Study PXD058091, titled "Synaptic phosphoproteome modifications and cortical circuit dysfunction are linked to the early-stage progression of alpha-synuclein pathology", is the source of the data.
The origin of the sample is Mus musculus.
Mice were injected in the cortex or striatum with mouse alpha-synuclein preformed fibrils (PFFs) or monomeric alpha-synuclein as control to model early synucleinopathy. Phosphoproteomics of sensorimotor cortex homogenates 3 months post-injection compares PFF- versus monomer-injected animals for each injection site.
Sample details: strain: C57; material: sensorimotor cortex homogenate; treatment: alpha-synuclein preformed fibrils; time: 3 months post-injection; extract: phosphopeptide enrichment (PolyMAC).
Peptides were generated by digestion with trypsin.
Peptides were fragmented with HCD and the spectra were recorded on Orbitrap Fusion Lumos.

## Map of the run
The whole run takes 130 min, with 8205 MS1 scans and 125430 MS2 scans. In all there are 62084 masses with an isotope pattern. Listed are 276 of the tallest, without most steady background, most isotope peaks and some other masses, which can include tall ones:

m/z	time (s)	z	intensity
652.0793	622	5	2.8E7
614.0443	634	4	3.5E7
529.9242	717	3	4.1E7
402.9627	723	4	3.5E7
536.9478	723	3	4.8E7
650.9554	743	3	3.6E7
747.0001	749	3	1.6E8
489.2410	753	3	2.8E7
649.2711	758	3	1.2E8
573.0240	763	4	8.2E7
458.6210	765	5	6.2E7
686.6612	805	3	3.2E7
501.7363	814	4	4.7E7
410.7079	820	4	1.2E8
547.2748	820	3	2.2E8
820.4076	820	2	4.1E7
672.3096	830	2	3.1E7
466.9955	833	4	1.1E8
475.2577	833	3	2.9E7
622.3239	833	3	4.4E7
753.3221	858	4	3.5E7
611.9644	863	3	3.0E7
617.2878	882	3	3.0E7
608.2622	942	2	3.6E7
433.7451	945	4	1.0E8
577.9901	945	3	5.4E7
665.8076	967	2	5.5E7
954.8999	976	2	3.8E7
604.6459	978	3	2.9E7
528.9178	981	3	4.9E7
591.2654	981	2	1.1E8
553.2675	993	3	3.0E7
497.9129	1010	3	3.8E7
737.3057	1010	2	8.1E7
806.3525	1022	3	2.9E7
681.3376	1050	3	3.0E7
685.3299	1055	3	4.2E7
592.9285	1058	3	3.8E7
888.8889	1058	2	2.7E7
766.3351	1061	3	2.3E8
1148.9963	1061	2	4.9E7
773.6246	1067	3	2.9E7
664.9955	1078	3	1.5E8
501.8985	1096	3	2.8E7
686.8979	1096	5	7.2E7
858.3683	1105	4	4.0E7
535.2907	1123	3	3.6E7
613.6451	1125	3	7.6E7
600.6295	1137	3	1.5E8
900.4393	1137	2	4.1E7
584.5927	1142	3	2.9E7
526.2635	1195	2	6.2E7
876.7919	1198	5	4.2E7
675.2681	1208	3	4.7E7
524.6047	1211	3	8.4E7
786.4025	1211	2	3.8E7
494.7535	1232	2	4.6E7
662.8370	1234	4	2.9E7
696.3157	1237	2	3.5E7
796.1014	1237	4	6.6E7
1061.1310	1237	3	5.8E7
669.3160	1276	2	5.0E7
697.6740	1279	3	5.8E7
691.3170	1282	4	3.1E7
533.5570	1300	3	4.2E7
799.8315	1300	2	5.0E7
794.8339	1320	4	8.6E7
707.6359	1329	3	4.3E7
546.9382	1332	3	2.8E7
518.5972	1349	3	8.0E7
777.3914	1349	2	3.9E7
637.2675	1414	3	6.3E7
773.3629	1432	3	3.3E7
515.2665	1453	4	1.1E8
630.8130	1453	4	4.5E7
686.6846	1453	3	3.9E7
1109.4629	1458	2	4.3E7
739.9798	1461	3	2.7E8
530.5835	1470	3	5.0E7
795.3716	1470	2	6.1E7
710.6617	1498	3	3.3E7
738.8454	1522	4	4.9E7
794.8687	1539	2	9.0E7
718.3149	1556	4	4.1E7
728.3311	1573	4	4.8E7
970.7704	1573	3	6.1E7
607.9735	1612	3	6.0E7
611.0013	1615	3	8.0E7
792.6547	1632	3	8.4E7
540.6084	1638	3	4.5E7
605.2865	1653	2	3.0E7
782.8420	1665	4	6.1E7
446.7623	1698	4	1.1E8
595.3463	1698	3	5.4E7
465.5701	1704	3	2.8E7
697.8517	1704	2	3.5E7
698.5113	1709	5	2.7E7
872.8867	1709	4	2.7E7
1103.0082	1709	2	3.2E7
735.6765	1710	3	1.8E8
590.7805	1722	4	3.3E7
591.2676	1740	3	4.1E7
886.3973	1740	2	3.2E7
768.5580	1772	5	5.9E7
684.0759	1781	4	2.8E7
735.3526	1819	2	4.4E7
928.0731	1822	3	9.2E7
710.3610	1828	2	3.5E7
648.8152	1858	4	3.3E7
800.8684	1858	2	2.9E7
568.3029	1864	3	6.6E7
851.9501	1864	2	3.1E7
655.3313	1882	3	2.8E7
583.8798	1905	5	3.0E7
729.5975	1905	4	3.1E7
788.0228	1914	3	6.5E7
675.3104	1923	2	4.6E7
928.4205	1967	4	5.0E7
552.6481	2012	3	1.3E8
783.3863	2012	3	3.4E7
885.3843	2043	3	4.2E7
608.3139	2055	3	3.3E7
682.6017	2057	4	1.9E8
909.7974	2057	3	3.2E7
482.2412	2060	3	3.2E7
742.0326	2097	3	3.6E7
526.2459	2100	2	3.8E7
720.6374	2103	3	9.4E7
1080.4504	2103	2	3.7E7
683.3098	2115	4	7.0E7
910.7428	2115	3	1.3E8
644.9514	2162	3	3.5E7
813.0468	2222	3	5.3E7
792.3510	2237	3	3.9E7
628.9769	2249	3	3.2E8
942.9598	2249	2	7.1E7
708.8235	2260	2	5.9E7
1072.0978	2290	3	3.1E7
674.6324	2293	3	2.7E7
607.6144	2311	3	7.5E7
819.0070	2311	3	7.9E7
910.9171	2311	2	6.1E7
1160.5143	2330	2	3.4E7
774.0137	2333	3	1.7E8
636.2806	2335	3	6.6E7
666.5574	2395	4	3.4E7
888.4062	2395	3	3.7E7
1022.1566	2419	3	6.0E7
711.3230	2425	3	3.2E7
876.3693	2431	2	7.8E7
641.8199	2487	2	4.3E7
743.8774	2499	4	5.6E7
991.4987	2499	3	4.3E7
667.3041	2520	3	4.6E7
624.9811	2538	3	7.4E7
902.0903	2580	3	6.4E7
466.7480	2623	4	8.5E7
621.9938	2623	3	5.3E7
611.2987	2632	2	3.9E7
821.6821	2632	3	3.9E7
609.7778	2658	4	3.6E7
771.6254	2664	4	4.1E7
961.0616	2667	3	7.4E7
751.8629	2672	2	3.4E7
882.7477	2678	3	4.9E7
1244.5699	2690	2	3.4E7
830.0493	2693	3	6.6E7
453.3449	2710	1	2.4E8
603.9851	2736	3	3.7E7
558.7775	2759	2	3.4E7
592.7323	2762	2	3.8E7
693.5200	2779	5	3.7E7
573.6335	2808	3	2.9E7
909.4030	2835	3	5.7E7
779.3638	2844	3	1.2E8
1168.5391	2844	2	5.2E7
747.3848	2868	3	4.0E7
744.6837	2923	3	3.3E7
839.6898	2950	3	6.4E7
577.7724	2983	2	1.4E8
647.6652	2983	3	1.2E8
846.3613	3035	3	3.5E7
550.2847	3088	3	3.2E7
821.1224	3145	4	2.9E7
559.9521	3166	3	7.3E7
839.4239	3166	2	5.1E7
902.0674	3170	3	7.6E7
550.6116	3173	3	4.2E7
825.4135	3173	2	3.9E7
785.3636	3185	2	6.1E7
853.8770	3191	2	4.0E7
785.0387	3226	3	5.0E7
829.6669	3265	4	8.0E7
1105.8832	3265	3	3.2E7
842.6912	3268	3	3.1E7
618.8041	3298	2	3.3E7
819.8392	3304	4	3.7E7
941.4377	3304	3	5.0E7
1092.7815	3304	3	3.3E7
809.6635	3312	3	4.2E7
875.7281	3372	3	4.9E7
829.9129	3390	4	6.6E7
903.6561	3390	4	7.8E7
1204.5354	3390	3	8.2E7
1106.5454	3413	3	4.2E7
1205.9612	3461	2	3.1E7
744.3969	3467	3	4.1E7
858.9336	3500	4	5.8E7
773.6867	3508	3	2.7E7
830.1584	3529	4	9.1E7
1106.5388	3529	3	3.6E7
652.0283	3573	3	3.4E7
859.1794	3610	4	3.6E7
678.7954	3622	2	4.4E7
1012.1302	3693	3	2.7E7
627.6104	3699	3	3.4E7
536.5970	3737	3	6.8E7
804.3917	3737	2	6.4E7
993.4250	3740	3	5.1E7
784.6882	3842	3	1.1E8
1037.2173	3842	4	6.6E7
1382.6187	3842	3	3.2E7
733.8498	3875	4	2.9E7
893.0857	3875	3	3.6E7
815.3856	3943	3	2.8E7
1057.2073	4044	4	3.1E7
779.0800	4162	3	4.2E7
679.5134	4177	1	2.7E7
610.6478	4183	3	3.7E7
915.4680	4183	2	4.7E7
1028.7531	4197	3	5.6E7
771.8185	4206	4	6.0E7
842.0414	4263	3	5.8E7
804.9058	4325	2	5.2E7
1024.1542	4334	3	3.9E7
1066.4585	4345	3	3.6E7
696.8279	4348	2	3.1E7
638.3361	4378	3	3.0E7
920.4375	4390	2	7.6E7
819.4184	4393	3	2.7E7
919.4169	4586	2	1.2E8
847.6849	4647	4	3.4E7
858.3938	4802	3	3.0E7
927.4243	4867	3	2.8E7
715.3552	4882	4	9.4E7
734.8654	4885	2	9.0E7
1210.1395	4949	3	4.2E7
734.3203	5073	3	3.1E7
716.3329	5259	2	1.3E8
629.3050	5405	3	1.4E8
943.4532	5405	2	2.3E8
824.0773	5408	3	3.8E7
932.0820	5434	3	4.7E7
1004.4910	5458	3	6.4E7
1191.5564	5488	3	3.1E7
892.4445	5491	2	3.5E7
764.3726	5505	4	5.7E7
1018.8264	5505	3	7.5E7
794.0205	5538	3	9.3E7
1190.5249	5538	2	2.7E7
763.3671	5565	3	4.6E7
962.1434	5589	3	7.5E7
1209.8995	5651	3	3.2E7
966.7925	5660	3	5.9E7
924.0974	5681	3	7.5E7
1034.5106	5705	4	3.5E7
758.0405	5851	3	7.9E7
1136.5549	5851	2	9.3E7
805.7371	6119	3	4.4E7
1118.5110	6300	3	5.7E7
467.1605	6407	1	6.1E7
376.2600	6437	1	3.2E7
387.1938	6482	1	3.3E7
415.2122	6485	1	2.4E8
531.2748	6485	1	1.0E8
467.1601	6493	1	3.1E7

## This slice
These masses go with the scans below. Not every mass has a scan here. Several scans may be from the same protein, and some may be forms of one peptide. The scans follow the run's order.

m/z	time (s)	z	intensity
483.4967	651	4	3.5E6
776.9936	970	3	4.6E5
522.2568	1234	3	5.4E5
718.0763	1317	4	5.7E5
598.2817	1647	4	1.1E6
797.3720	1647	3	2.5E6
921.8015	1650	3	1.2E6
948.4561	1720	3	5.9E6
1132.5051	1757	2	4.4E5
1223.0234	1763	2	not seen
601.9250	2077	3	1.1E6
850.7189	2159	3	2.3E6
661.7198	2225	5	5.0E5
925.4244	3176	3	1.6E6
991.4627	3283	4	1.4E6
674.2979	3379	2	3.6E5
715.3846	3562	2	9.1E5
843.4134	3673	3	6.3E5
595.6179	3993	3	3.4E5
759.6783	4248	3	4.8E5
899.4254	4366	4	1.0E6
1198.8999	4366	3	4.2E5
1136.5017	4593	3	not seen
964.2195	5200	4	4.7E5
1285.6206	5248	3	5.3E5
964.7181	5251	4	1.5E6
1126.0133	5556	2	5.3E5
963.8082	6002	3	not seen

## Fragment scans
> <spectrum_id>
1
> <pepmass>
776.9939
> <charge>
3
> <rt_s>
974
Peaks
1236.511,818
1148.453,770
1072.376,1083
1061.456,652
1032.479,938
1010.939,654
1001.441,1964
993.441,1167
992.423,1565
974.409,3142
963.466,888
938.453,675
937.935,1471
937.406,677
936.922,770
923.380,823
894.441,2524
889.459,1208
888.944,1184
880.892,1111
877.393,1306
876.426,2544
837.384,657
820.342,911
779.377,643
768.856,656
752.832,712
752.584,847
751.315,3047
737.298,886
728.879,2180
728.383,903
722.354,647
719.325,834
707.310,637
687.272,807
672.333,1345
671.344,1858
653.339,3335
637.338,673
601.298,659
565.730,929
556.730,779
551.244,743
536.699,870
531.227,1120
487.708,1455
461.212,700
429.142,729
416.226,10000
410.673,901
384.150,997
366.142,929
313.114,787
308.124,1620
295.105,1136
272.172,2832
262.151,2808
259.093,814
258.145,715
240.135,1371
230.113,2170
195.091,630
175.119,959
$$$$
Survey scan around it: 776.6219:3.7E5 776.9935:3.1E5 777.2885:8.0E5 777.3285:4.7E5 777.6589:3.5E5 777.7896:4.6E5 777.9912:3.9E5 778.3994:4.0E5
Candidates:
  TQEISRPNS(ph)PSEGEGESSDSR | 0.80
  TQEIS(ph)RPNSPSEGEGESSDSR | 0.10
From: Arginine-glutamic acid dipeptide repeats protein (Rere, Q80TZ9)
Annotation, taking the likeliest candidate: 175.12 = y1, 262.15 = y2, 551.24 = y5, 737.30 = y7, 923.38 = y9, 1236.51 = y12, 230.11 = b2, 936.92 = y18-H3PO4++, 1001.44 = y19-H3PO4++

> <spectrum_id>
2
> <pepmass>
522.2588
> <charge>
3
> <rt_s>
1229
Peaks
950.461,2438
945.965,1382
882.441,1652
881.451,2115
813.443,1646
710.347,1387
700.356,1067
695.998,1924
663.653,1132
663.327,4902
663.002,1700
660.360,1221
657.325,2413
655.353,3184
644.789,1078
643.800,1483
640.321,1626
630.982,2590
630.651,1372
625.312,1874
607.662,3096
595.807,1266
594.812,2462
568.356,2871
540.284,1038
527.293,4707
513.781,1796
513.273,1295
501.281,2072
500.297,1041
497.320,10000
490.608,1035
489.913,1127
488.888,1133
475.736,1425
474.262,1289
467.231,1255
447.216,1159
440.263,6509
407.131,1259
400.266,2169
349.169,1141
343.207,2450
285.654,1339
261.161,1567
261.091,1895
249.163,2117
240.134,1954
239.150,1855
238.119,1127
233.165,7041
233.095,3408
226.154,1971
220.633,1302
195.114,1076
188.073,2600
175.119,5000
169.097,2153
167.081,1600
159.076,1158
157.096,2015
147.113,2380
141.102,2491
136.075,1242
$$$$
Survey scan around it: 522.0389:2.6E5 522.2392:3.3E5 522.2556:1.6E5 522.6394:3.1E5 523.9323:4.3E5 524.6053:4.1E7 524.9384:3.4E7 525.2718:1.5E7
Candidates:
  FLQKS(ph)PEQSPPAR | 0.99
From: Lysosomal cholesterol signaling protein (Gpr155, A2AWR3)
Annotation: 175.12 = y1, 343.21 = y3, 440.26 = y4, 220.63 = y4++, 527.29 = y5, 655.35 = y6, 881.45 = y8, 261.16 = b2, 950.46 = y9-H3PO4, 475.74 = y9-H3PO4++, 643.80 = y11-H2O++, 660.36 = y12-H3PO4++, 233.17 = a2

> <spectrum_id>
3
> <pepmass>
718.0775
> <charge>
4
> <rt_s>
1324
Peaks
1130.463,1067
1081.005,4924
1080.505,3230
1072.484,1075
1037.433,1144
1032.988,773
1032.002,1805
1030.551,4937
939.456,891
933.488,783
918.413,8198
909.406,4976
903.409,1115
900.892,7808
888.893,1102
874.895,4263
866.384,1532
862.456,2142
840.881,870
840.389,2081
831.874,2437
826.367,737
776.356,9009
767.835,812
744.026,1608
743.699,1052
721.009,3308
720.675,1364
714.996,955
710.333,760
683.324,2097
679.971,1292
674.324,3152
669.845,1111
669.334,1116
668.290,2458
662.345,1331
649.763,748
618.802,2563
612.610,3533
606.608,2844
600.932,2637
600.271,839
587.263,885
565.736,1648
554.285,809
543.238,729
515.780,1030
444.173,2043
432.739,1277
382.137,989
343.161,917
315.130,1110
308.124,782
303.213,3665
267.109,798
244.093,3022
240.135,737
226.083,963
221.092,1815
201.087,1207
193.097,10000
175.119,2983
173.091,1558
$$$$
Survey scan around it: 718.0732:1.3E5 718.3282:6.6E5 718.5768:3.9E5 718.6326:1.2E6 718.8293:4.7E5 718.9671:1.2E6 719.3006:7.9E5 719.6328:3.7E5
Candidates:
  AENEVPS(ph)PASSHHSSNQPASLTEEKR | 0.80
From: Membrane-associated guanylate kinase, WW and PDZ domain-containing protein 1 (Magi1, Q6RHR9), if the peptide is right
Annotation: 175.12 = y1, 303.21 = y2, 662.35 = y5, 862.46 = y7, 933.49 = y8, 1030.55 = y9, 515.78 = y9++, 1032.00 = y19++, 776.36 = y21+++, 201.09 = b2, 315.13 = b3, 444.17 = b4, 543.24 = b5, 173.09 = a2, 343.16 = NEV internal

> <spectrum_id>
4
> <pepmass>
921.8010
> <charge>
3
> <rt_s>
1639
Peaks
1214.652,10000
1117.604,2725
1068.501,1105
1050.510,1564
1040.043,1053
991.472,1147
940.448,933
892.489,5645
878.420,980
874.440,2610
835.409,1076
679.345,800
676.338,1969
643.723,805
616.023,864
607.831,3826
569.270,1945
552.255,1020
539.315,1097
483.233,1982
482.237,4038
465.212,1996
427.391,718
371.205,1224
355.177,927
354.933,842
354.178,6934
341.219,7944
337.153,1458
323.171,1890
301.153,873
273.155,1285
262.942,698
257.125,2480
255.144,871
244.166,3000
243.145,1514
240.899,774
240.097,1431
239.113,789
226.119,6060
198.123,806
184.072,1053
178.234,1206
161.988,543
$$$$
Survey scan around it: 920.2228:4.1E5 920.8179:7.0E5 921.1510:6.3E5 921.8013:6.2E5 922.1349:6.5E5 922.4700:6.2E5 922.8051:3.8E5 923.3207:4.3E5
Candidates:
  GSGVAQSPQQQPQQQPPQPQQPTPPK | 0.90
From: Phosphofurin acidic cluster sorting protein 1 (Pacs1, Q8K212)
Annotation: 244.17 = y2, 341.22 = y3, 539.32 = y5, 892.49 = y8, 1117.60 = y10, 1214.65 = y11, 607.83 = y11++, 301.15 = b4, 940.45 = b10, 1068.50 = b11, 184.07 = b3-H2O, 354.18 = b5-H2O, 482.24 = b6-H2O, 569.27 = b7-H2O, 273.16 = a4, 198.12 = PQ-CO internal, 226.12 = PQ internal, 257.13 = QQ internal, 323.17 = QPP internal, 676.34 = PQQQPP internal

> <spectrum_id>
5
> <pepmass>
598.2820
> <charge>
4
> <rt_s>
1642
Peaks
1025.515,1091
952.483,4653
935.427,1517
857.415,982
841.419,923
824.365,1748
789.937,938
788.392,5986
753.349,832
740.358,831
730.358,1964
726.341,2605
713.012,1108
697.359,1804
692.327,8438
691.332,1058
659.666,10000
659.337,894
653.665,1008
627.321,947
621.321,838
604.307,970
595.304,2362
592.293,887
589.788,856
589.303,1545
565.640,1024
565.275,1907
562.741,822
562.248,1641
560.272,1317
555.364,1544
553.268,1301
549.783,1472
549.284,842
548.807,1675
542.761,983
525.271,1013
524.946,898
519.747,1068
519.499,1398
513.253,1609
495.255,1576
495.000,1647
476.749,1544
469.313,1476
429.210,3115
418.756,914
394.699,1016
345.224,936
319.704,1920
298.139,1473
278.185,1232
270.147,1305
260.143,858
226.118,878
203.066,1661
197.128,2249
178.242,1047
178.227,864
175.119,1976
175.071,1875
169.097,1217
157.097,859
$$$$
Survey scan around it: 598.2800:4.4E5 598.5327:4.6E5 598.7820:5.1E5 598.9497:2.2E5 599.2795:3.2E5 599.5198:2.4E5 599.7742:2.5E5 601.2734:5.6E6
Candidates:
  DSLPSGPREEAKPAS(ph)PSSVQDR | 0.90
From: Transport and Golgi organization protein 1 homolog (Mia3, Q8BI84)
Annotation: 175.12 = y1, 604.31 = y5, 691.33 = y6, 788.39 = y7, 394.70 = y7++, 562.25 = y10++, 726.34 = y13++, 692.33 = y19+++, 519.50 = y19++++, 203.07 = b2, 857.42 = y8-H3PO4, 429.21 = y8-H3PO4++, 1025.52 = y10-H3PO4, 513.25 = y10-H3PO4++, 298.14 = b3-H2O, 175.07 = a2, 519.75 = y19++++ isotope

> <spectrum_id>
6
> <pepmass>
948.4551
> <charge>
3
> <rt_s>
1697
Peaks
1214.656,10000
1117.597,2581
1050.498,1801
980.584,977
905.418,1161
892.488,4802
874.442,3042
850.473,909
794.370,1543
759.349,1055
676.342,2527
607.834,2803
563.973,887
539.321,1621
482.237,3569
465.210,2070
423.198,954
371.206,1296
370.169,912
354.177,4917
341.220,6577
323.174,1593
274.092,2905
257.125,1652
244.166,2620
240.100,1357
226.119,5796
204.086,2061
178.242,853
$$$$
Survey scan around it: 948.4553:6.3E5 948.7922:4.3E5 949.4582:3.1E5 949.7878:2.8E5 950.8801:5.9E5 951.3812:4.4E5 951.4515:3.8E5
Relative to scan 4, this peptide measures about 79.96 Da heavier. The peaks in common include scan 4's y2, y3, y5, y8, y10, y11 and y11++.
Candidates:
  GS(ph)GVAQSPQQQPQQQPPQPQQPTPPK | 0.80
  GSGVAQS(ph)PQQQPQQQPPQPQQPTPPK | 0.10
From: Phosphofurin acidic cluster sorting protein 1 (Pacs1, Q8K212)
Annotation, taking the likeliest candidate: 244.17 = y2, 341.22 = y3, 539.32 = y5, 892.49 = y8, 1117.60 = y10, 1214.66 = y11, 607.83 = y11++, 354.18 = b5-H3PO4, 482.24 = b6-H3PO4, 1050.50 = b11-H3PO4, 226.12 = PQ internal, 257.13 = QQ internal, 323.17 = QPP internal, 676.34 = PQQQPP internal

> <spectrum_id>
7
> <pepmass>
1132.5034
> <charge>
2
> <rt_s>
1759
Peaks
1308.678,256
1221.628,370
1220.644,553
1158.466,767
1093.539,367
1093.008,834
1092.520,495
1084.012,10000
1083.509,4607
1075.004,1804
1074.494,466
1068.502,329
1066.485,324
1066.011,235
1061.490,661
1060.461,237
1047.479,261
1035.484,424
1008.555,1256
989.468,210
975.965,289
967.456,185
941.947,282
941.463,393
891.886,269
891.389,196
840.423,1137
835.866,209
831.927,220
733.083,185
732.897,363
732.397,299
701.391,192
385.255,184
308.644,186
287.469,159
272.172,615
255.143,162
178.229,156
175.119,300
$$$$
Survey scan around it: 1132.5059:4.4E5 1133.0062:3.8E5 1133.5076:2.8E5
Candidates:
  TNS(ph)SDSERSPDLGHSTQIPR | 0.70
  TNSS(ph)DSERSPDLGHSTQIPR | 0.20
  T(ph)NSSDSERSPDLGHSTQIPR | 0.05
From: Phosphofurin acidic cluster sorting protein 1 (Pacs1, Q8K212)
Annotation, taking the likeliest candidate: 175.12 = y1, 272.17 = y2, 385.26 = y3, 701.39 = y6, 1008.56 = y9, 1220.64 = y11, 732.40 = y13++, 840.42 = y15++, 941.46 = y17++, 255.14 = y2-NH3, 831.93 = y15-NH3++, 975.97 = y18-H3PO4++, 1158.47 = b11-H3PO4, 891.39 = b17-H3PO4++, 1083.51 = precursor-H3PO4++, 732.90 = y13++ isotope, 891.89 = b17-H3PO4++ isotope, 1084.01 = precursor-H3PO4++ isotope

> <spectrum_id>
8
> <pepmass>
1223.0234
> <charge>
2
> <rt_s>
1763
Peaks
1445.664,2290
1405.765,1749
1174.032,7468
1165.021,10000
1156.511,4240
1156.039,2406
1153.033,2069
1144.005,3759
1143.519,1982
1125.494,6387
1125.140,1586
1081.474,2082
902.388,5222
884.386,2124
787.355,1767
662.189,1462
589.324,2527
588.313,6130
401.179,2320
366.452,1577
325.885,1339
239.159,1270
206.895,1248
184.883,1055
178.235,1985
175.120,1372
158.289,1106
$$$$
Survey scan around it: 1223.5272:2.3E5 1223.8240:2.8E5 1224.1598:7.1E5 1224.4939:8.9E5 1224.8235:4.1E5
Candidates:
  ERDSGLEDGRES(ph)PSFDTPSQR | 0.45
  ERDSGLEDGRESPS(ph)FDTPSQR | 0.40
From: Sodium-driven chloride bicarbonate exchanger (Slc4a10, Q5DTL9)
Annotation, taking the likeliest candidate: 175.12 = y1, 588.31 = y5, 401.18 = b3, 787.36 = b7, 902.39 = b8, 1174.03 = precursor-H3PO4++

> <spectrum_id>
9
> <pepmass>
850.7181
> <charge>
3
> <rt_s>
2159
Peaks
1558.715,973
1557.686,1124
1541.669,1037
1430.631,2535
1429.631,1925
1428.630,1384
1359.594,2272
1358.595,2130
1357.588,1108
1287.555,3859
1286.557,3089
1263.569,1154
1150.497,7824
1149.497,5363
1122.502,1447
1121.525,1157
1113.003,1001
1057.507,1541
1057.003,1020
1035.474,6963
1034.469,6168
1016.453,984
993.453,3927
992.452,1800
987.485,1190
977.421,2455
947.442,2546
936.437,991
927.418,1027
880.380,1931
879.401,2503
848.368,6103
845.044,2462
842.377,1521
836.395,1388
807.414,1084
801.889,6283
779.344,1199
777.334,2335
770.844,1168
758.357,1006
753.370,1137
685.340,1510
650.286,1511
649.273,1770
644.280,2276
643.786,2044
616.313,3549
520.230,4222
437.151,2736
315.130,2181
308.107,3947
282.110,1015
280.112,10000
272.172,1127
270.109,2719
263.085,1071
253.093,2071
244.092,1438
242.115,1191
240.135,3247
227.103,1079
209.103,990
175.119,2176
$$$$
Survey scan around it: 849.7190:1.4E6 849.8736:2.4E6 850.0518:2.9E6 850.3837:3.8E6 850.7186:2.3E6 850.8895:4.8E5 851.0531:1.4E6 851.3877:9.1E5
Candidates:
  (pyro)-QNGGAVSEPGLGRGSGS(ph)RPRPAGS(ph)R | 0.25
  (pyro)-QNGGAVSEPGLGRGS(ph)GSRPRPAGS(ph)R | 0.25
  (pyro)-QNGGAVSEPGLGRGS(ph)GS(ph)RPRPAGSR | 0.05
From: Tyrosine 3-monooxygenase/tryptophan 5-monooxygenase activation protein, epsilon polypeptide (Ywhae, F6WA09), if the peptide is right
Annotation, taking the likeliest candidate: 175.12 = y1, 1287.56 = y11, 644.28 = y11++, 1557.69 = y14, 779.34 = y14++, 880.38 = b10, 993.45 = b11, 992.45 = b20++, 770.84 = y14-NH3++, 845.04 = precursor-NH3+++

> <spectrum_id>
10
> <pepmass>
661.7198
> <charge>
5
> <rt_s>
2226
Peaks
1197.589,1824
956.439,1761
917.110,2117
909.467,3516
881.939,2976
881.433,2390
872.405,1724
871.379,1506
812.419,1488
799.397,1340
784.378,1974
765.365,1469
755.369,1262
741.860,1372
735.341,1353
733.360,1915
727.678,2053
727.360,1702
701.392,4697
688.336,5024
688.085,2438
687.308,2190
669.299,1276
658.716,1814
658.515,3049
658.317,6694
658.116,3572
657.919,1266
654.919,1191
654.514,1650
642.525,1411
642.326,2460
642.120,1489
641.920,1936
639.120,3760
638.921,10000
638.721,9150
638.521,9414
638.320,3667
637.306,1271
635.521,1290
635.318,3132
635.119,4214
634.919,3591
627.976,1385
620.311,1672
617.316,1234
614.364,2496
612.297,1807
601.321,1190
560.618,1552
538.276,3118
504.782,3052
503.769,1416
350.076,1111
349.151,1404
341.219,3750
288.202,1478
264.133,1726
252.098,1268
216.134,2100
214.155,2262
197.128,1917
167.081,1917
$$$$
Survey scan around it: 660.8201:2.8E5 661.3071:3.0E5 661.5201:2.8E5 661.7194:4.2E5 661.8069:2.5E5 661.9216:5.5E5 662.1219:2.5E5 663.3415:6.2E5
Candidates: no confident match

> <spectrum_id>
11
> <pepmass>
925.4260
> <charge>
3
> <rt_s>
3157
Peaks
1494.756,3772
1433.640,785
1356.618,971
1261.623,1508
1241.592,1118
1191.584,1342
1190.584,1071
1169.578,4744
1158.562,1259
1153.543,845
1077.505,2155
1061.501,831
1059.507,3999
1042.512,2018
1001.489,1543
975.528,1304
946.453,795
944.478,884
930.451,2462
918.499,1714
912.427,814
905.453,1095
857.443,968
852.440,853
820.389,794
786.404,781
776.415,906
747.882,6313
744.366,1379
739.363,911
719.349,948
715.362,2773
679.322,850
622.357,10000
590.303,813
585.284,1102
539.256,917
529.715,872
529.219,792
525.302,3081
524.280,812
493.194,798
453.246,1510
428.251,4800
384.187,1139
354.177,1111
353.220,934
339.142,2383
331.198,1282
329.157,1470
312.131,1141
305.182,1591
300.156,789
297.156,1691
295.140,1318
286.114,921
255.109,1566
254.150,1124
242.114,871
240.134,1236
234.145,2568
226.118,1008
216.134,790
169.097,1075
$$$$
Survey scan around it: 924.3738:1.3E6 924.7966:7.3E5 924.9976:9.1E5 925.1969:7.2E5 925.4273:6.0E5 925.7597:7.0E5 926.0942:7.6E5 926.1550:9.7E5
Candidates:
  FPVREDLSDVT(ph)DEDTGPAQPPPPSK | 0.85
  FPVREDLSDVTDEDT(ph)GPAQPPPPSK | 0.10
From: Rab-like protein 6 (Rabl6, Q5U3K5)
Annotation, taking the likeliest candidate: 234.15 = y2, 331.20 = y3, 428.25 = y4, 525.30 = y5, 622.36 = y6, 918.50 = y9, 975.53 = y10, 1191.58 = y12, 744.37 = b6, 857.44 = b7, 944.48 = b8, 1059.51 = b9, 1158.56 = b10, 216.13 = y2-H2O, 254.15 = y5-H2O++, 1241.59 = b11-H3PO4, 1356.62 = b12-H3PO4, 226.12 = GPA internal, 297.16 = PAQ internal, 354.18 = GPAQ internal

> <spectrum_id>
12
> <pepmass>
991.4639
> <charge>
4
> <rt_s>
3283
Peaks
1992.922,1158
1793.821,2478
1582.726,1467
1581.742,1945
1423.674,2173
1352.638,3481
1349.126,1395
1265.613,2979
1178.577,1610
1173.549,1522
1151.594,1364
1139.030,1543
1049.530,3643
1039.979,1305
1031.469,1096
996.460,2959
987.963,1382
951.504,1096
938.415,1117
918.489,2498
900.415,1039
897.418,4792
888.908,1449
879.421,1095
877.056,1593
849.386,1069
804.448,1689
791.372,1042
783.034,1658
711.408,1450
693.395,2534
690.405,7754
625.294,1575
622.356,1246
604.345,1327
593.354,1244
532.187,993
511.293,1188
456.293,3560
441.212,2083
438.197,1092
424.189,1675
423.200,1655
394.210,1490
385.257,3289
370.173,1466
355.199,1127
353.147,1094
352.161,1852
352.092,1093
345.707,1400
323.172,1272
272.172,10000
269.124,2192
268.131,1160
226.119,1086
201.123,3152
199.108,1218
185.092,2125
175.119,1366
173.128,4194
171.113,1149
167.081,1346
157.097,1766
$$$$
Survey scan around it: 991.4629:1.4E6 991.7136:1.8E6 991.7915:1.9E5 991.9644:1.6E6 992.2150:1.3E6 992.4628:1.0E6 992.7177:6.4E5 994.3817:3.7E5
Candidates:
  TVVGPSVAPGNTAPSPSS(ph)PTSPTPDGTASSEMNNPHAIPR | 0.65
  TVVGPSVAPGNTAPS(ph)PSSPTSPTPDGTASSEMNNPHAIPR | 0.25
From: Protein numb homolog (Numb, Q9QZS3)
Annotation, taking the likeliest candidate: 175.12 = y1, 272.17 = y2, 385.26 = y3, 456.29 = y4, 593.35 = y5, 690.41 = y6, 345.71 = y6++, 804.45 = y7, 918.49 = y8, 1049.53 = y9, 1178.58 = y10, 1265.61 = y11, 1352.64 = y12, 1423.67 = y13, 1581.74 = y15, 791.37 = y15++, 1793.82 = y17, 897.42 = y17++, 996.46 = y19++, 1039.98 = y20++, 1139.03 = y22++, 201.12 = b2, 711.41 = b8, 1151.59 = b13, 394.21 = y7-NH3++, 888.91 = y17-NH3++, 987.96 = y19-NH3++, 1031.47 = y20-NH3++, 1173.55 = y23-H3PO4++, 622.36 = b7-H2O, 693.40 = b8-H2O, 173.13 = a2, 157.10 = VG internal, 167.08 = PS-H2O internal, 171.11 = VA internal, 185.09 = PS internal, 199.11 = PT internal, 226.12 = APG internal, 269.12 = PGN internal, 352.09 = PSS(ph) internal, 355.20 = PSVA internal, 370.17 = PGNT internal, 441.21 = PGNTA internal

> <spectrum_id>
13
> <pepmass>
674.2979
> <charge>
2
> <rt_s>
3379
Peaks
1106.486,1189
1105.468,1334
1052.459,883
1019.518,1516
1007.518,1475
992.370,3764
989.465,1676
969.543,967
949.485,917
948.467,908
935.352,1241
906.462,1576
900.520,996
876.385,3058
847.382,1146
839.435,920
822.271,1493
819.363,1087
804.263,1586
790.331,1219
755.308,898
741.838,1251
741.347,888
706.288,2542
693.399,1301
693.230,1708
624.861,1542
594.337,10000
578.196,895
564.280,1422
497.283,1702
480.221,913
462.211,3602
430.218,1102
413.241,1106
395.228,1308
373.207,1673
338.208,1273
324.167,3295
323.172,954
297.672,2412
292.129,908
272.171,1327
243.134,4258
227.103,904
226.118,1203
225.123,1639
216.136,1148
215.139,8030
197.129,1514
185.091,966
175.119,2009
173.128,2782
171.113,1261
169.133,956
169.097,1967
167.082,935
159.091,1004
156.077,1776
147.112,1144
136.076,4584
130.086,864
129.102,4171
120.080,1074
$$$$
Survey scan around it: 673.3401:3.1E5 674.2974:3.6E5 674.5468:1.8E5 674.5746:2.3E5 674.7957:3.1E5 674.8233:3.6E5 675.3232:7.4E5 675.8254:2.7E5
Candidates:
  ELLGLEDSS(ph)PAH | 0.75
  ELLGLEDS(ph)SPAH | 0.20
From: PiggyBac transposable element-derived protein 5 (Pgbd5, D3YZI9)
Annotation, taking the likeliest candidate: 156.08 = y1, 324.17 = y3, 578.20 = y5, 693.23 = y6, 822.27 = y7, 935.35 = y8, 992.37 = y9, 1105.47 = y10, 243.13 = b2, 413.24 = b4, 480.22 = y5-H3PO4, 804.26 = y7-H2O, 225.12 = b2-H2O, 338.21 = b3-H2O, 395.23 = b4-H2O, 215.14 = a2

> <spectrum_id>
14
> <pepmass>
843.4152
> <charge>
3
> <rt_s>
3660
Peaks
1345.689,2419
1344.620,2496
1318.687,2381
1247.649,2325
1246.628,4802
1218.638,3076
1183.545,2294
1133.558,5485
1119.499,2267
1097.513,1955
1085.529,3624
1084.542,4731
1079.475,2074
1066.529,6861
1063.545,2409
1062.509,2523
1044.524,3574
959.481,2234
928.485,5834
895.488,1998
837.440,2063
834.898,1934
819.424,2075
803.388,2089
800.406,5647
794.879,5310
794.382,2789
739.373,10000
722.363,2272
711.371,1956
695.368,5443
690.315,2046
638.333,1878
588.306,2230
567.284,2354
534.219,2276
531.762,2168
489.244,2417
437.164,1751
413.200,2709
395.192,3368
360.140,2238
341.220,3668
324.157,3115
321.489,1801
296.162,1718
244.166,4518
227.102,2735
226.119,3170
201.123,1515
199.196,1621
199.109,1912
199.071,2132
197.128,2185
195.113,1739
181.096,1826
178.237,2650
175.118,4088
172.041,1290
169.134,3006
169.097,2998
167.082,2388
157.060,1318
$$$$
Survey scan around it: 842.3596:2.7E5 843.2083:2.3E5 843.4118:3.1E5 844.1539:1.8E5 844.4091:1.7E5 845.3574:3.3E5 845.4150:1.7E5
Candidates:
  RGTPPETPPEALVSS(ph)PGSVVQADR picked at isotope +1 | 0.80
  RGTPPETPPEALVS(ph)SPGSVVQADR picked at isotope +1 | 0.10
From: AP-4 complex accessory subunit RUSC1 (Rusc1, Q8BG26)
Annotation, taking the likeliest candidate: 175.12 = y1, 181.10 = y3++, 489.24 = y4, 588.31 = y5, 928.49 = y9, 638.33 = b6, 739.37 = b7, 1062.51 = b10, 531.76 = b10++, 1133.56 = b11, 567.28 = b11++, 1246.63 = b12, 1345.69 = b13, 1084.54 = y11-H3PO4, 1044.52 = b10-H2O, 296.16 = TPP internal, 324.16 = PPE internal, 395.19 = PPEA internal

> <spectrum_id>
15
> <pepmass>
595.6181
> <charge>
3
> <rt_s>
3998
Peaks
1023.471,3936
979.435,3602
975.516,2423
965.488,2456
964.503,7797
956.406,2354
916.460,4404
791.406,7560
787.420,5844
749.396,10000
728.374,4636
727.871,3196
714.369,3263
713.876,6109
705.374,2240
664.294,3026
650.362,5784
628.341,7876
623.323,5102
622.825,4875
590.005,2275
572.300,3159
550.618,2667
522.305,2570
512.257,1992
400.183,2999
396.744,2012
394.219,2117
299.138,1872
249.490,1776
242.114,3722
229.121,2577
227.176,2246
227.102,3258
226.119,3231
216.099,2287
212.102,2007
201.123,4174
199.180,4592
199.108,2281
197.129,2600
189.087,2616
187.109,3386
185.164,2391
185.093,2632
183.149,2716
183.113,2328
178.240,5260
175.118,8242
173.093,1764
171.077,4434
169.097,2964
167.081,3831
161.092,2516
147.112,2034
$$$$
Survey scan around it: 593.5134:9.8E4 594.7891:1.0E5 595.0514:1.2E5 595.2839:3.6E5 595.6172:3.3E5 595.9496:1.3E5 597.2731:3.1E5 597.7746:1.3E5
Candidates:
  STAS(ph)LTNLEHQIYAR picked at isotope +1 | 0.95
From: Vacuolar protein sorting 13D (Vps13d, B1ART2)
Annotation: 175.12 = y1, 522.31 = y4, 650.36 = y5, 787.42 = y6, 394.22 = y6++, 916.46 = y7, 572.30 = y9++, 622.83 = y10++, 189.09 = b2, 713.88 = y12-H3PO4++, 749.40 = y13-H3PO4++, 171.08 = b2-H2O, 242.11 = b3-H2O, 161.09 = a2, 623.32 = y10++ isotope

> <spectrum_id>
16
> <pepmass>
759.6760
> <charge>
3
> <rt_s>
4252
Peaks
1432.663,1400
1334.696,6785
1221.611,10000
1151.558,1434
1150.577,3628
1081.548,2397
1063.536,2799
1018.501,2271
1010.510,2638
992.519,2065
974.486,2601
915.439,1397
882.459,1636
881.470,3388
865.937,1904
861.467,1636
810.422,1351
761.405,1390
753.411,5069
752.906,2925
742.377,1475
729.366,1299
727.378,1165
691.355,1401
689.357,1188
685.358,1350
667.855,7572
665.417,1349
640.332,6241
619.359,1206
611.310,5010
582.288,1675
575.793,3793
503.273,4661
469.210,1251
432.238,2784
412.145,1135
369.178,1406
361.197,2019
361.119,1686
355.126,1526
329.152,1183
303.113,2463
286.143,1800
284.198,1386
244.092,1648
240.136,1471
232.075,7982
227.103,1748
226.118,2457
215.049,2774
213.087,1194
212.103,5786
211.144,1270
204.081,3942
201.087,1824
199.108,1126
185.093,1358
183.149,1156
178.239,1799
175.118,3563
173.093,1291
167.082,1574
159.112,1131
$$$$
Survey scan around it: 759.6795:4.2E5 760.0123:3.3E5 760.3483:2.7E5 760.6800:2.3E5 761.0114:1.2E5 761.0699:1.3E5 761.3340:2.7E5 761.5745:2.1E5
Candidates:
  AC(cam)AEQDGILAS(ph)AEQLHAAWR | 0.99
From: Hyaluronan and proteoglycan link protein 4 (Hapln4, Q80WM4)
Annotation: 175.12 = y1, 361.20 = y2, 432.24 = y3, 503.27 = y4, 640.33 = y5, 753.41 = y6, 881.47 = y7, 1010.51 = y8, 1081.55 = y9, 1432.66 = y12, 232.08 = b2, 303.11 = b3, 992.52 = y8-H2O, 1063.54 = y9-H2O, 1150.58 = y10-H3PO4, 575.79 = y10-H3PO4++, 1221.61 = y11-H3PO4, 611.31 = y11-H3PO4++, 1334.70 = y12-H3PO4, 667.86 = y12-H3PO4++, 752.91 = y14-H3PO4++, 810.42 = y15-H3PO4++, 974.49 = y18-H3PO4++, 204.08 = a2, 173.09 = AE-CO internal, 201.09 = AE internal, 244.09 = QD internal, 284.20 = GIL internal, 361.12 = C(cam)AE internal

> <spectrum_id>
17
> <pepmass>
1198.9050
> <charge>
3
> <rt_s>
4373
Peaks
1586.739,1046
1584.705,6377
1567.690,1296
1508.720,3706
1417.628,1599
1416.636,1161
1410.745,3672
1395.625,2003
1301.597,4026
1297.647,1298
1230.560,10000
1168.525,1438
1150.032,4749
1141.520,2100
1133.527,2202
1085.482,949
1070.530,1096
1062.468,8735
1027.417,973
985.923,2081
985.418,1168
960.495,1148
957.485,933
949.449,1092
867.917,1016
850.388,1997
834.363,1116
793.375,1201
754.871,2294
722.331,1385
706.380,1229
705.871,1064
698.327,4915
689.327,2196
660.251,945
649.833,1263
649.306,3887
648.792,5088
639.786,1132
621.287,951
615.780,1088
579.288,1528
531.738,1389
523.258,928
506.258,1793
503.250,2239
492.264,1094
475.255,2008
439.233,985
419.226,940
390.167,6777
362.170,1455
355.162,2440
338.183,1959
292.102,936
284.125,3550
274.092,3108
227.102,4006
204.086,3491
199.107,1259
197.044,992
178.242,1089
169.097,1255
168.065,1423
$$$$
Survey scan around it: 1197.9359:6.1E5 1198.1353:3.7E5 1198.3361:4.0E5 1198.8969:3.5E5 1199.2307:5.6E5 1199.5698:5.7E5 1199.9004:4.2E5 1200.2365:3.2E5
Candidates:
  SLHTAS(ph)PSHGIQVLPEYLPADAPAPDQTDSSGQK | 0.95
From: Membrane-associated guanylate kinase, WW and PDZ domain-containing protein 1 (Magi1, Q6RHR9)
Annotation: 419.23 = y4, 506.26 = y5, 621.29 = y6, 722.33 = y7, 850.39 = y8, 1062.47 = y10, 531.74 = y10++, 1133.53 = y11, 1230.56 = y12, 615.78 = y12++, 1301.60 = y13, 1416.64 = y14, 1584.71 = y16, 338.18 = b3, 439.23 = b4, 1168.53 = b11, 648.79 = b12++, 1395.63 = b13, 698.33 = b13++, 1508.72 = b14, 754.87 = b14++, 867.92 = b16++, 949.45 = b17++, 1567.69 = y16-NH3, 492.26 = b5-H2O, 579.29 = b6-H3PO4, 1070.53 = b11-H3PO4, 639.79 = b12-H2O++, 1297.65 = b13-H3PO4, 689.33 = b13-H2O++, 1410.75 = b14-H3PO4, 705.87 = b14-H3PO4++, 169.10 = PA internal, 199.11 = PE-CO internal, 227.10 = PE internal, 284.13 = PAD internal, 355.16 = PADA internal, 390.17 = PEY internal, 503.25 = LPEY internal, 1417.63 = y14 isotope

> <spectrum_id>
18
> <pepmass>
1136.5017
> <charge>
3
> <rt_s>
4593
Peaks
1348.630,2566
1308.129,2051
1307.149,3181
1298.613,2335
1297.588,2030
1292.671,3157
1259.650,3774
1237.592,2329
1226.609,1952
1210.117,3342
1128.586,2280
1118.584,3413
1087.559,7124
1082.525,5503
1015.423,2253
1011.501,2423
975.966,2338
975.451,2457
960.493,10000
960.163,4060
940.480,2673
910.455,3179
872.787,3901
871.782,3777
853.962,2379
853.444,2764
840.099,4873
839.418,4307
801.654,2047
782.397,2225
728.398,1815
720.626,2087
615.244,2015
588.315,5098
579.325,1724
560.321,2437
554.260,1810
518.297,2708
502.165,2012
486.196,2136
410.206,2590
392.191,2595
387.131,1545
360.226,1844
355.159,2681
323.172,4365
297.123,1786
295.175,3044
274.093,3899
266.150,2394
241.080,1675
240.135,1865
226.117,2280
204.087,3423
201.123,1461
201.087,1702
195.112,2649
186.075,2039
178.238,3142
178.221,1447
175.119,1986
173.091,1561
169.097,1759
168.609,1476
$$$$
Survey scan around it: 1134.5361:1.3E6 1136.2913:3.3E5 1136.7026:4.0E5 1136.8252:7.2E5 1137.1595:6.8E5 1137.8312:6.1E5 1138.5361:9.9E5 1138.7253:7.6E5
Candidates:
  LDGS(ph)METTSEIVDSASHDC(cam)PLATQTYGTAAAK | 0.65
  LDGSMETTS(ph)EIVDSASHDC(cam)PLATQTYGTAAAK | 0.05
  LDGSMET(ph)TSEIVDSASHDC(cam)PLATQTYGTAAAK | 0.05
  LDGSMETTSEIVDSAS(ph)HDC(cam)PLATQTYGTAAAK | 0.05
From: WD repeat domain phosphoinositide-interacting protein 2 (Wipi2, Q80W47), if the peptide is right
Annotation, taking the likeliest candidate: 360.23 = y4, 518.30 = y6, 782.40 = y8, 910.46 = y9, 1011.50 = y10, 1082.53 = y11, 1292.67 = y13, 975.45 = y19++, 1297.59 = y25++, 355.16 = b4-H3PO4, 486.20 = b5-H3PO4, 615.24 = b6-H3PO4, 201.12 = a2

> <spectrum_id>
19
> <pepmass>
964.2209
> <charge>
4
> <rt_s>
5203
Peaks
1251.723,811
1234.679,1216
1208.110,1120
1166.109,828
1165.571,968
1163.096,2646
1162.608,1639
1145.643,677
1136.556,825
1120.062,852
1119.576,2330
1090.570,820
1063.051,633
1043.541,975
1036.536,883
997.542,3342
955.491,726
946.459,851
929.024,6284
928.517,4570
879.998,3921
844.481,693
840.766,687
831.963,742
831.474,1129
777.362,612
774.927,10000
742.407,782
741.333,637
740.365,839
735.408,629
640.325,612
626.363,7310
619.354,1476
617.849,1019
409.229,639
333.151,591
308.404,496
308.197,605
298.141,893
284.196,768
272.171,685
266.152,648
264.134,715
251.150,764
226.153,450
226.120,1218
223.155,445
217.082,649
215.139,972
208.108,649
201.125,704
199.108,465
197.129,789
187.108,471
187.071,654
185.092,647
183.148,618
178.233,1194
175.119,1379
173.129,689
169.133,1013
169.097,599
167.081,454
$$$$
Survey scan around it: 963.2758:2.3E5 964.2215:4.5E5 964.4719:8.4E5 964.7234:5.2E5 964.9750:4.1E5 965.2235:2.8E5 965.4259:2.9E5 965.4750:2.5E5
Candidates:
  GLLSQNGSFGPSPVSGGEC(cam)S(ph)PPLPAEPPGRPLSATLSR | 0.35
  GLLSQNGSFGPSPVS(ph)GGEC(cam)SPPLPAEPPGRPLSATLSR | 0.10
  GLLSQNGSFGPS(ph)PVSGGEC(cam)SPPLPAEPPGRPLSATLSR | 0.10
From: Transport and Golgi organization protein 1 homolog (Mia3, Q8BI84), if the peptide is right
Annotation, taking the likeliest candidate: 175.12 = y1, 844.48 = y8, 1251.72 = y12, 626.36 = y12++, 774.93 = y15++, 831.47 = y16++, 880.00 = y17++, 928.52 = y18++, 619.35 = y18+++, 284.20 = b3, 1234.68 = y12-NH3, 617.85 = y12-NH3++, 1208.11 = y24-H3PO4++, 740.37 = b8-NH3, 167.08 = PS-H2O internal, 169.10 = PA internal, 169.13 = PV-CO internal, 173.13 = LS-CO internal, 185.09 = PS internal, 187.07 = GE internal, 187.11 = VS internal, 197.13 = PV internal, 201.13 = LS internal, 215.14 = TL internal, 298.14 = PAE internal, 308.20 = PPL internal, 929.02 = y18++ isotope

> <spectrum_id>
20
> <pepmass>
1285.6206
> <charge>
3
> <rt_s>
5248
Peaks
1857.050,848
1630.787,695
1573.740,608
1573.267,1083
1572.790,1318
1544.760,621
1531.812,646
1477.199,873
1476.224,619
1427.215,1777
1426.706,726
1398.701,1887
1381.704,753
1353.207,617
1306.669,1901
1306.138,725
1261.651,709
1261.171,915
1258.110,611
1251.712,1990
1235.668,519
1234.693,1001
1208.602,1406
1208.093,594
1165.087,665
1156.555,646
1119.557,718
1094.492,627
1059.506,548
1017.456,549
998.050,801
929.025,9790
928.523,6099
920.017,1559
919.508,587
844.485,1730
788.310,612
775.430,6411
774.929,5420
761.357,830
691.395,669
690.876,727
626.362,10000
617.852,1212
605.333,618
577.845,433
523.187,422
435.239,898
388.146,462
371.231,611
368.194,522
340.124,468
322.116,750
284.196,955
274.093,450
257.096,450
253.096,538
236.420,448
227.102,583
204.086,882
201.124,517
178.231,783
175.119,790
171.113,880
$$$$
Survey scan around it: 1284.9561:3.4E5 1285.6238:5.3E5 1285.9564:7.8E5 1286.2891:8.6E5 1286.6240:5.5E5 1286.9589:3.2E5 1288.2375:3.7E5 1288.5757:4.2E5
Candidates:
  GLLSQN(deam)GSFGPSPVSGGEC(cam)S(ph)PPLPAEPPGRPLSATLSR | 0.80
From: Transport and Golgi organization protein 1 homolog (Mia3, Q8BI84), if the peptide is right
Annotation: 175.12 = y1, 844.49 = y8, 577.85 = y11++, 1251.71 = y12, 626.36 = y12++, 690.88 = y13++, 774.93 = y15++, 928.52 = y18++, 1156.56 = y21++, 171.11 = b2, 284.20 = b3, 371.23 = b4, 1059.51 = b11, 1234.69 = y12-NH3, 617.85 = y12-NH3++, 1531.81 = y15-NH3, 919.51 = y18-H2O++, 920.02 = y18-NH3++, 1208.09 = y24-H3PO4++, 1426.71 = y29-H3PO4++, 201.12 = LS internal, 227.10 = EP internal, 388.15 = SQN(deam)G internal, 605.33 = PPLPAE internal, 775.43 = y15++ isotope, 929.03 = y18++ isotope, 1208.60 = y24-H3PO4++ isotope, 1427.22 = y29-H3PO4++ isotope

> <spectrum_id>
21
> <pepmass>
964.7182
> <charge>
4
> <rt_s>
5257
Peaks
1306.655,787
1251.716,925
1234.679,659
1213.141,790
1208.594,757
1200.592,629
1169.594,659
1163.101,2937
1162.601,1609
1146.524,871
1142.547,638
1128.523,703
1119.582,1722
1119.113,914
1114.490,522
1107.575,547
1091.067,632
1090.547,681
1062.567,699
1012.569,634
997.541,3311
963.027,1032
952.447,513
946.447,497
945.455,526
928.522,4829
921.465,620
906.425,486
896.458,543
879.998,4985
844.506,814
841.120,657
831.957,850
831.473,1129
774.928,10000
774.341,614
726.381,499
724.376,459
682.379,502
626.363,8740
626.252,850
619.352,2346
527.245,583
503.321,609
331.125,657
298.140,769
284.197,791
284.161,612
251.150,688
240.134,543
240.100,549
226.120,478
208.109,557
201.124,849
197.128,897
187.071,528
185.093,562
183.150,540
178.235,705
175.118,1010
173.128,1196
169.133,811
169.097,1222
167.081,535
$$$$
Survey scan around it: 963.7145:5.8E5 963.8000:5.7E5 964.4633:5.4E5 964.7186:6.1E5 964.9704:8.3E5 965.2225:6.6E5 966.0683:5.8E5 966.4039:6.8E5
Candidates:
  GLLSQNGSFGPSPVSGGEC(cam)S(ph)PPLPAEPPGRPLSATLSR picked at isotope +2 | 0.45
  GLLSQN(deam)GSFGPSPVS(ph)GGEC(cam)SPPLPAEPPGRPLSATLSR picked at isotope +1 | 0.35
From: Transport and Golgi organization protein 1 homolog (Mia3, Q8BI84), if the peptide is right
Annotation, taking the likeliest candidate: 175.12 = y1, 1251.72 = y12, 626.36 = y12++, 774.93 = y15++, 831.47 = y16++, 880.00 = y17++, 928.52 = y18++, 619.35 = y18+++, 284.20 = b3, 963.03 = y19-H3PO4++, 1107.58 = y21-H3PO4++, 1128.52 = b12-NH3, 167.08 = PS-H2O internal, 169.10 = PA internal, 169.13 = PV-CO internal, 173.13 = LS-CO internal, 185.09 = PS internal, 187.07 = GE internal, 197.13 = PV internal, 201.12 = LS internal, 284.16 = SPV internal, 298.14 = PAE internal, 331.13 = SGGE internal, 527.25 = PVSGGE internal

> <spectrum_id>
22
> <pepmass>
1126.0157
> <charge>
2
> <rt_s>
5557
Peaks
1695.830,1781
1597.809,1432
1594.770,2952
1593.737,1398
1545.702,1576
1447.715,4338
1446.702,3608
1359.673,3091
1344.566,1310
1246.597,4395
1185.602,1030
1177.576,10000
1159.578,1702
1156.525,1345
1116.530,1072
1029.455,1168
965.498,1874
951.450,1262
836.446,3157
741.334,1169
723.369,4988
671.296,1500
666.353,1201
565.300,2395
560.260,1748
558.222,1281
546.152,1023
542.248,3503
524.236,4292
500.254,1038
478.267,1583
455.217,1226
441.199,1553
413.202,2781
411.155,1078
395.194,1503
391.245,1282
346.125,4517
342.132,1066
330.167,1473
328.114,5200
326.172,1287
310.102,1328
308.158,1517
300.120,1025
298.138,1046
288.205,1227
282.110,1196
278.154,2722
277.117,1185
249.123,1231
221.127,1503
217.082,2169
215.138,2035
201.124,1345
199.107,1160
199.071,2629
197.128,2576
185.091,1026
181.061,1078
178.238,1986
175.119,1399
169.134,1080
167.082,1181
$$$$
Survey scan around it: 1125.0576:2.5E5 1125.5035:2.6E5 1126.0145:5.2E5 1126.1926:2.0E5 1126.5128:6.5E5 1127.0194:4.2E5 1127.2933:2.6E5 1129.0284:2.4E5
Candidates:
  ESELTFSLS(ph)PDELGTSSIMK | 0.99
From: Vacuolar protein sorting 13D (Vps13d, B1ART2)
Annotation: 278.15 = y2, 391.25 = y3, 478.27 = y4, 565.30 = y5, 666.35 = y6, 723.37 = y7, 836.45 = y8, 965.50 = y9, 1177.58 = y11, 1344.57 = y12, 217.08 = b2, 346.13 = b3, 560.26 = b5, 1159.58 = y11-H2O, 1246.60 = y12-H3PO4, 1359.67 = y13-H3PO4, 1446.70 = y14-H3PO4, 199.07 = b2-H2O, 328.11 = b3-H2O, 441.20 = b4-H2O, 542.25 = b5-H2O, 197.13 = LT-H2O internal, 201.12 = SL internal, 215.14 = LT internal, 221.13 = TF-CO internal, 249.12 = TF internal, 330.17 = SEL internal, 342.13 = PDE internal, 455.22 = PDEL internal, 1447.72 = y14-H3PO4 isotope

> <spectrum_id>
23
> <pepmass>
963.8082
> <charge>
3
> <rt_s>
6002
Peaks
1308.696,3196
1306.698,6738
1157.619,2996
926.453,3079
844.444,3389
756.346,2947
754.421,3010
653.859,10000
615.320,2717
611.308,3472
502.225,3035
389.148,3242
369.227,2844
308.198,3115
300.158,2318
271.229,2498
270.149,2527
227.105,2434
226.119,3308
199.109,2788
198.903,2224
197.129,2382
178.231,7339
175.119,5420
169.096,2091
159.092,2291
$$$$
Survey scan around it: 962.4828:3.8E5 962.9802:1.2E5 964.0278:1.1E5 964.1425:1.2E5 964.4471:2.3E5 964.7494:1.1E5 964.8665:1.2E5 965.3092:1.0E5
Candidates:
  SDWLIVFS(ph)PDTELPPTGSLGGSLAPPR | 0.80
  SDWLIVFSPDT(ph)ELPPTGSLGGSLAPPR | 0.05
From: AP-4 complex accessory subunit RUSC1 (Rusc1, Q8BG26)
Annotation, taking the likeliest candidate: 175.12 = y1, 369.23 = y3, 754.42 = y8, 1306.70 = y14, 653.86 = y14++, 389.15 = b3, 502.23 = b4, 615.32 = b5, 169.10 = AP internal, 199.11 = PT internal, 308.20 = LPP internal, 159.09 = imm W

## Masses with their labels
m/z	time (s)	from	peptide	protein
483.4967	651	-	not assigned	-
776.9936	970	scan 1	TQEISRPNS(ph)PSEGEGESSDSR (site uncertain)	Rere
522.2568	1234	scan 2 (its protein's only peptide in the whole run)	FLQKS(ph)PEQSPPAR	Gpr155 (rests on one peptide)
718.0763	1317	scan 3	AENEVPS(ph)PASSHHSSNQPASLTEEKR (uncertain)	Magi1, if the peptide is right
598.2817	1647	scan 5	DSLPSGPREEAKPAS(ph)PSSVQDR	Mia3
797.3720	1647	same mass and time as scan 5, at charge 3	DSLPSGPREEAKPAS(ph)PSSVQDR	Mia3
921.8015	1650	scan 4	GSGVAQSPQQQPQQQPPQPQQPTPPK	Pacs1
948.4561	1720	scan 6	GS(ph)GVAQSPQQQPQQQPPQPQQPTPPK (site uncertain)	Pacs1
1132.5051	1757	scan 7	TNS(ph)SDSERSPDLGHSTQIPR (site uncertain)	Pacs1
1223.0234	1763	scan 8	ERDSGLEDGRES(ph)PSFDTPSQR (site uncertain)	Slc4a10
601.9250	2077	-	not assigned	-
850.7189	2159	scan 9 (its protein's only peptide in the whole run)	(pyro)-QNGGAVSEPGLGRGSGS(ph)RPRPAGS(ph)R (only a guess)	Ywhae, if the peptide is right (rests on one peptide)
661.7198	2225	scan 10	not assigned	-
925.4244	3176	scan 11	FPVREDLSDVT(ph)DEDTGPAQPPPPSK (site uncertain)	Rabl6
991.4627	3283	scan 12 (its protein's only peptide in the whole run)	TVVGPSVAPGNTAPSPSS(ph)PTSPTPDGTASSEMNNPHAIPR (site uncertain)	Numb (rests on one peptide)
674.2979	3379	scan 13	ELLGLEDSS(ph)PAH (site uncertain)	Pgbd5
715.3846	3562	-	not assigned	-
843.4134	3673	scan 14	RGTPPETPPEALVSS(ph)PGSVVQADR picked at isotope +1 (site uncertain)	Rusc1
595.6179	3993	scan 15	STAS(ph)LTNLEHQIYAR picked at isotope +1	Vps13d
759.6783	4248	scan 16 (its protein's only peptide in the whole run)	AC(cam)AEQDGILAS(ph)AEQLHAAWR	Hapln4 (rests on one peptide)
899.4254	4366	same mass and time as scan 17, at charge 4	SLHTAS(ph)PSHGIQVLPEYLPADAPAPDQTDSSGQK	Magi1
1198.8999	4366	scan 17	SLHTAS(ph)PSHGIQVLPEYLPADAPAPDQTDSSGQK	Magi1
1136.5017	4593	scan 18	LDGS(ph)METTSEIVDSASHDC(cam)PLATQTYGTAAAK (uncertain)	Wipi2, if the peptide is right
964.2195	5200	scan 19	GLLSQNGSFGPSPVSGGEC(cam)S(ph)PPLPAEPPGRPLSATLSR (only a guess)	Mia3, if the peptide is right
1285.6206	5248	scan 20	GLLSQN(deam)GSFGPSPVSGGEC(cam)S(ph)PPLPAEPPGRPLSATLSR (uncertain)	Mia3, if the peptide is right
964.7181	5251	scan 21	GLLSQNGSFGPSPVSGGEC(cam)S(ph)PPLPAEPPGRPLSATLSR picked at isotope +2 (only a guess)	Mia3, if the peptide is right
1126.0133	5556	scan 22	ESELTFSLS(ph)PDELGTSSIMK	Vps13d
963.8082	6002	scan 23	SDWLIVFS(ph)PDTELPPTGSLGGSLAPPR (site uncertain)	Rusc1

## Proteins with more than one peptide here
- Scans 4, 6 and 7: 2 peptides of Phosphofurin acidic cluster sorting protein 1 (Pacs1, Q8K212). These scans cover residues 22-47 and 524-543 of its 961 residues.
- Scans 14 and 23: 2 peptides of AP-4 complex accessory subunit RUSC1 (Rusc1, Q8BG26). These scans cover residues 332-358 and 815-838 of its 893 residues.
- Scans 15 and 22: 2 peptides of Vacuolar protein sorting 13D (Vps13d, B1ART2). These scans cover residues 1506-1525 and 2862-2876 of its 4390 residues.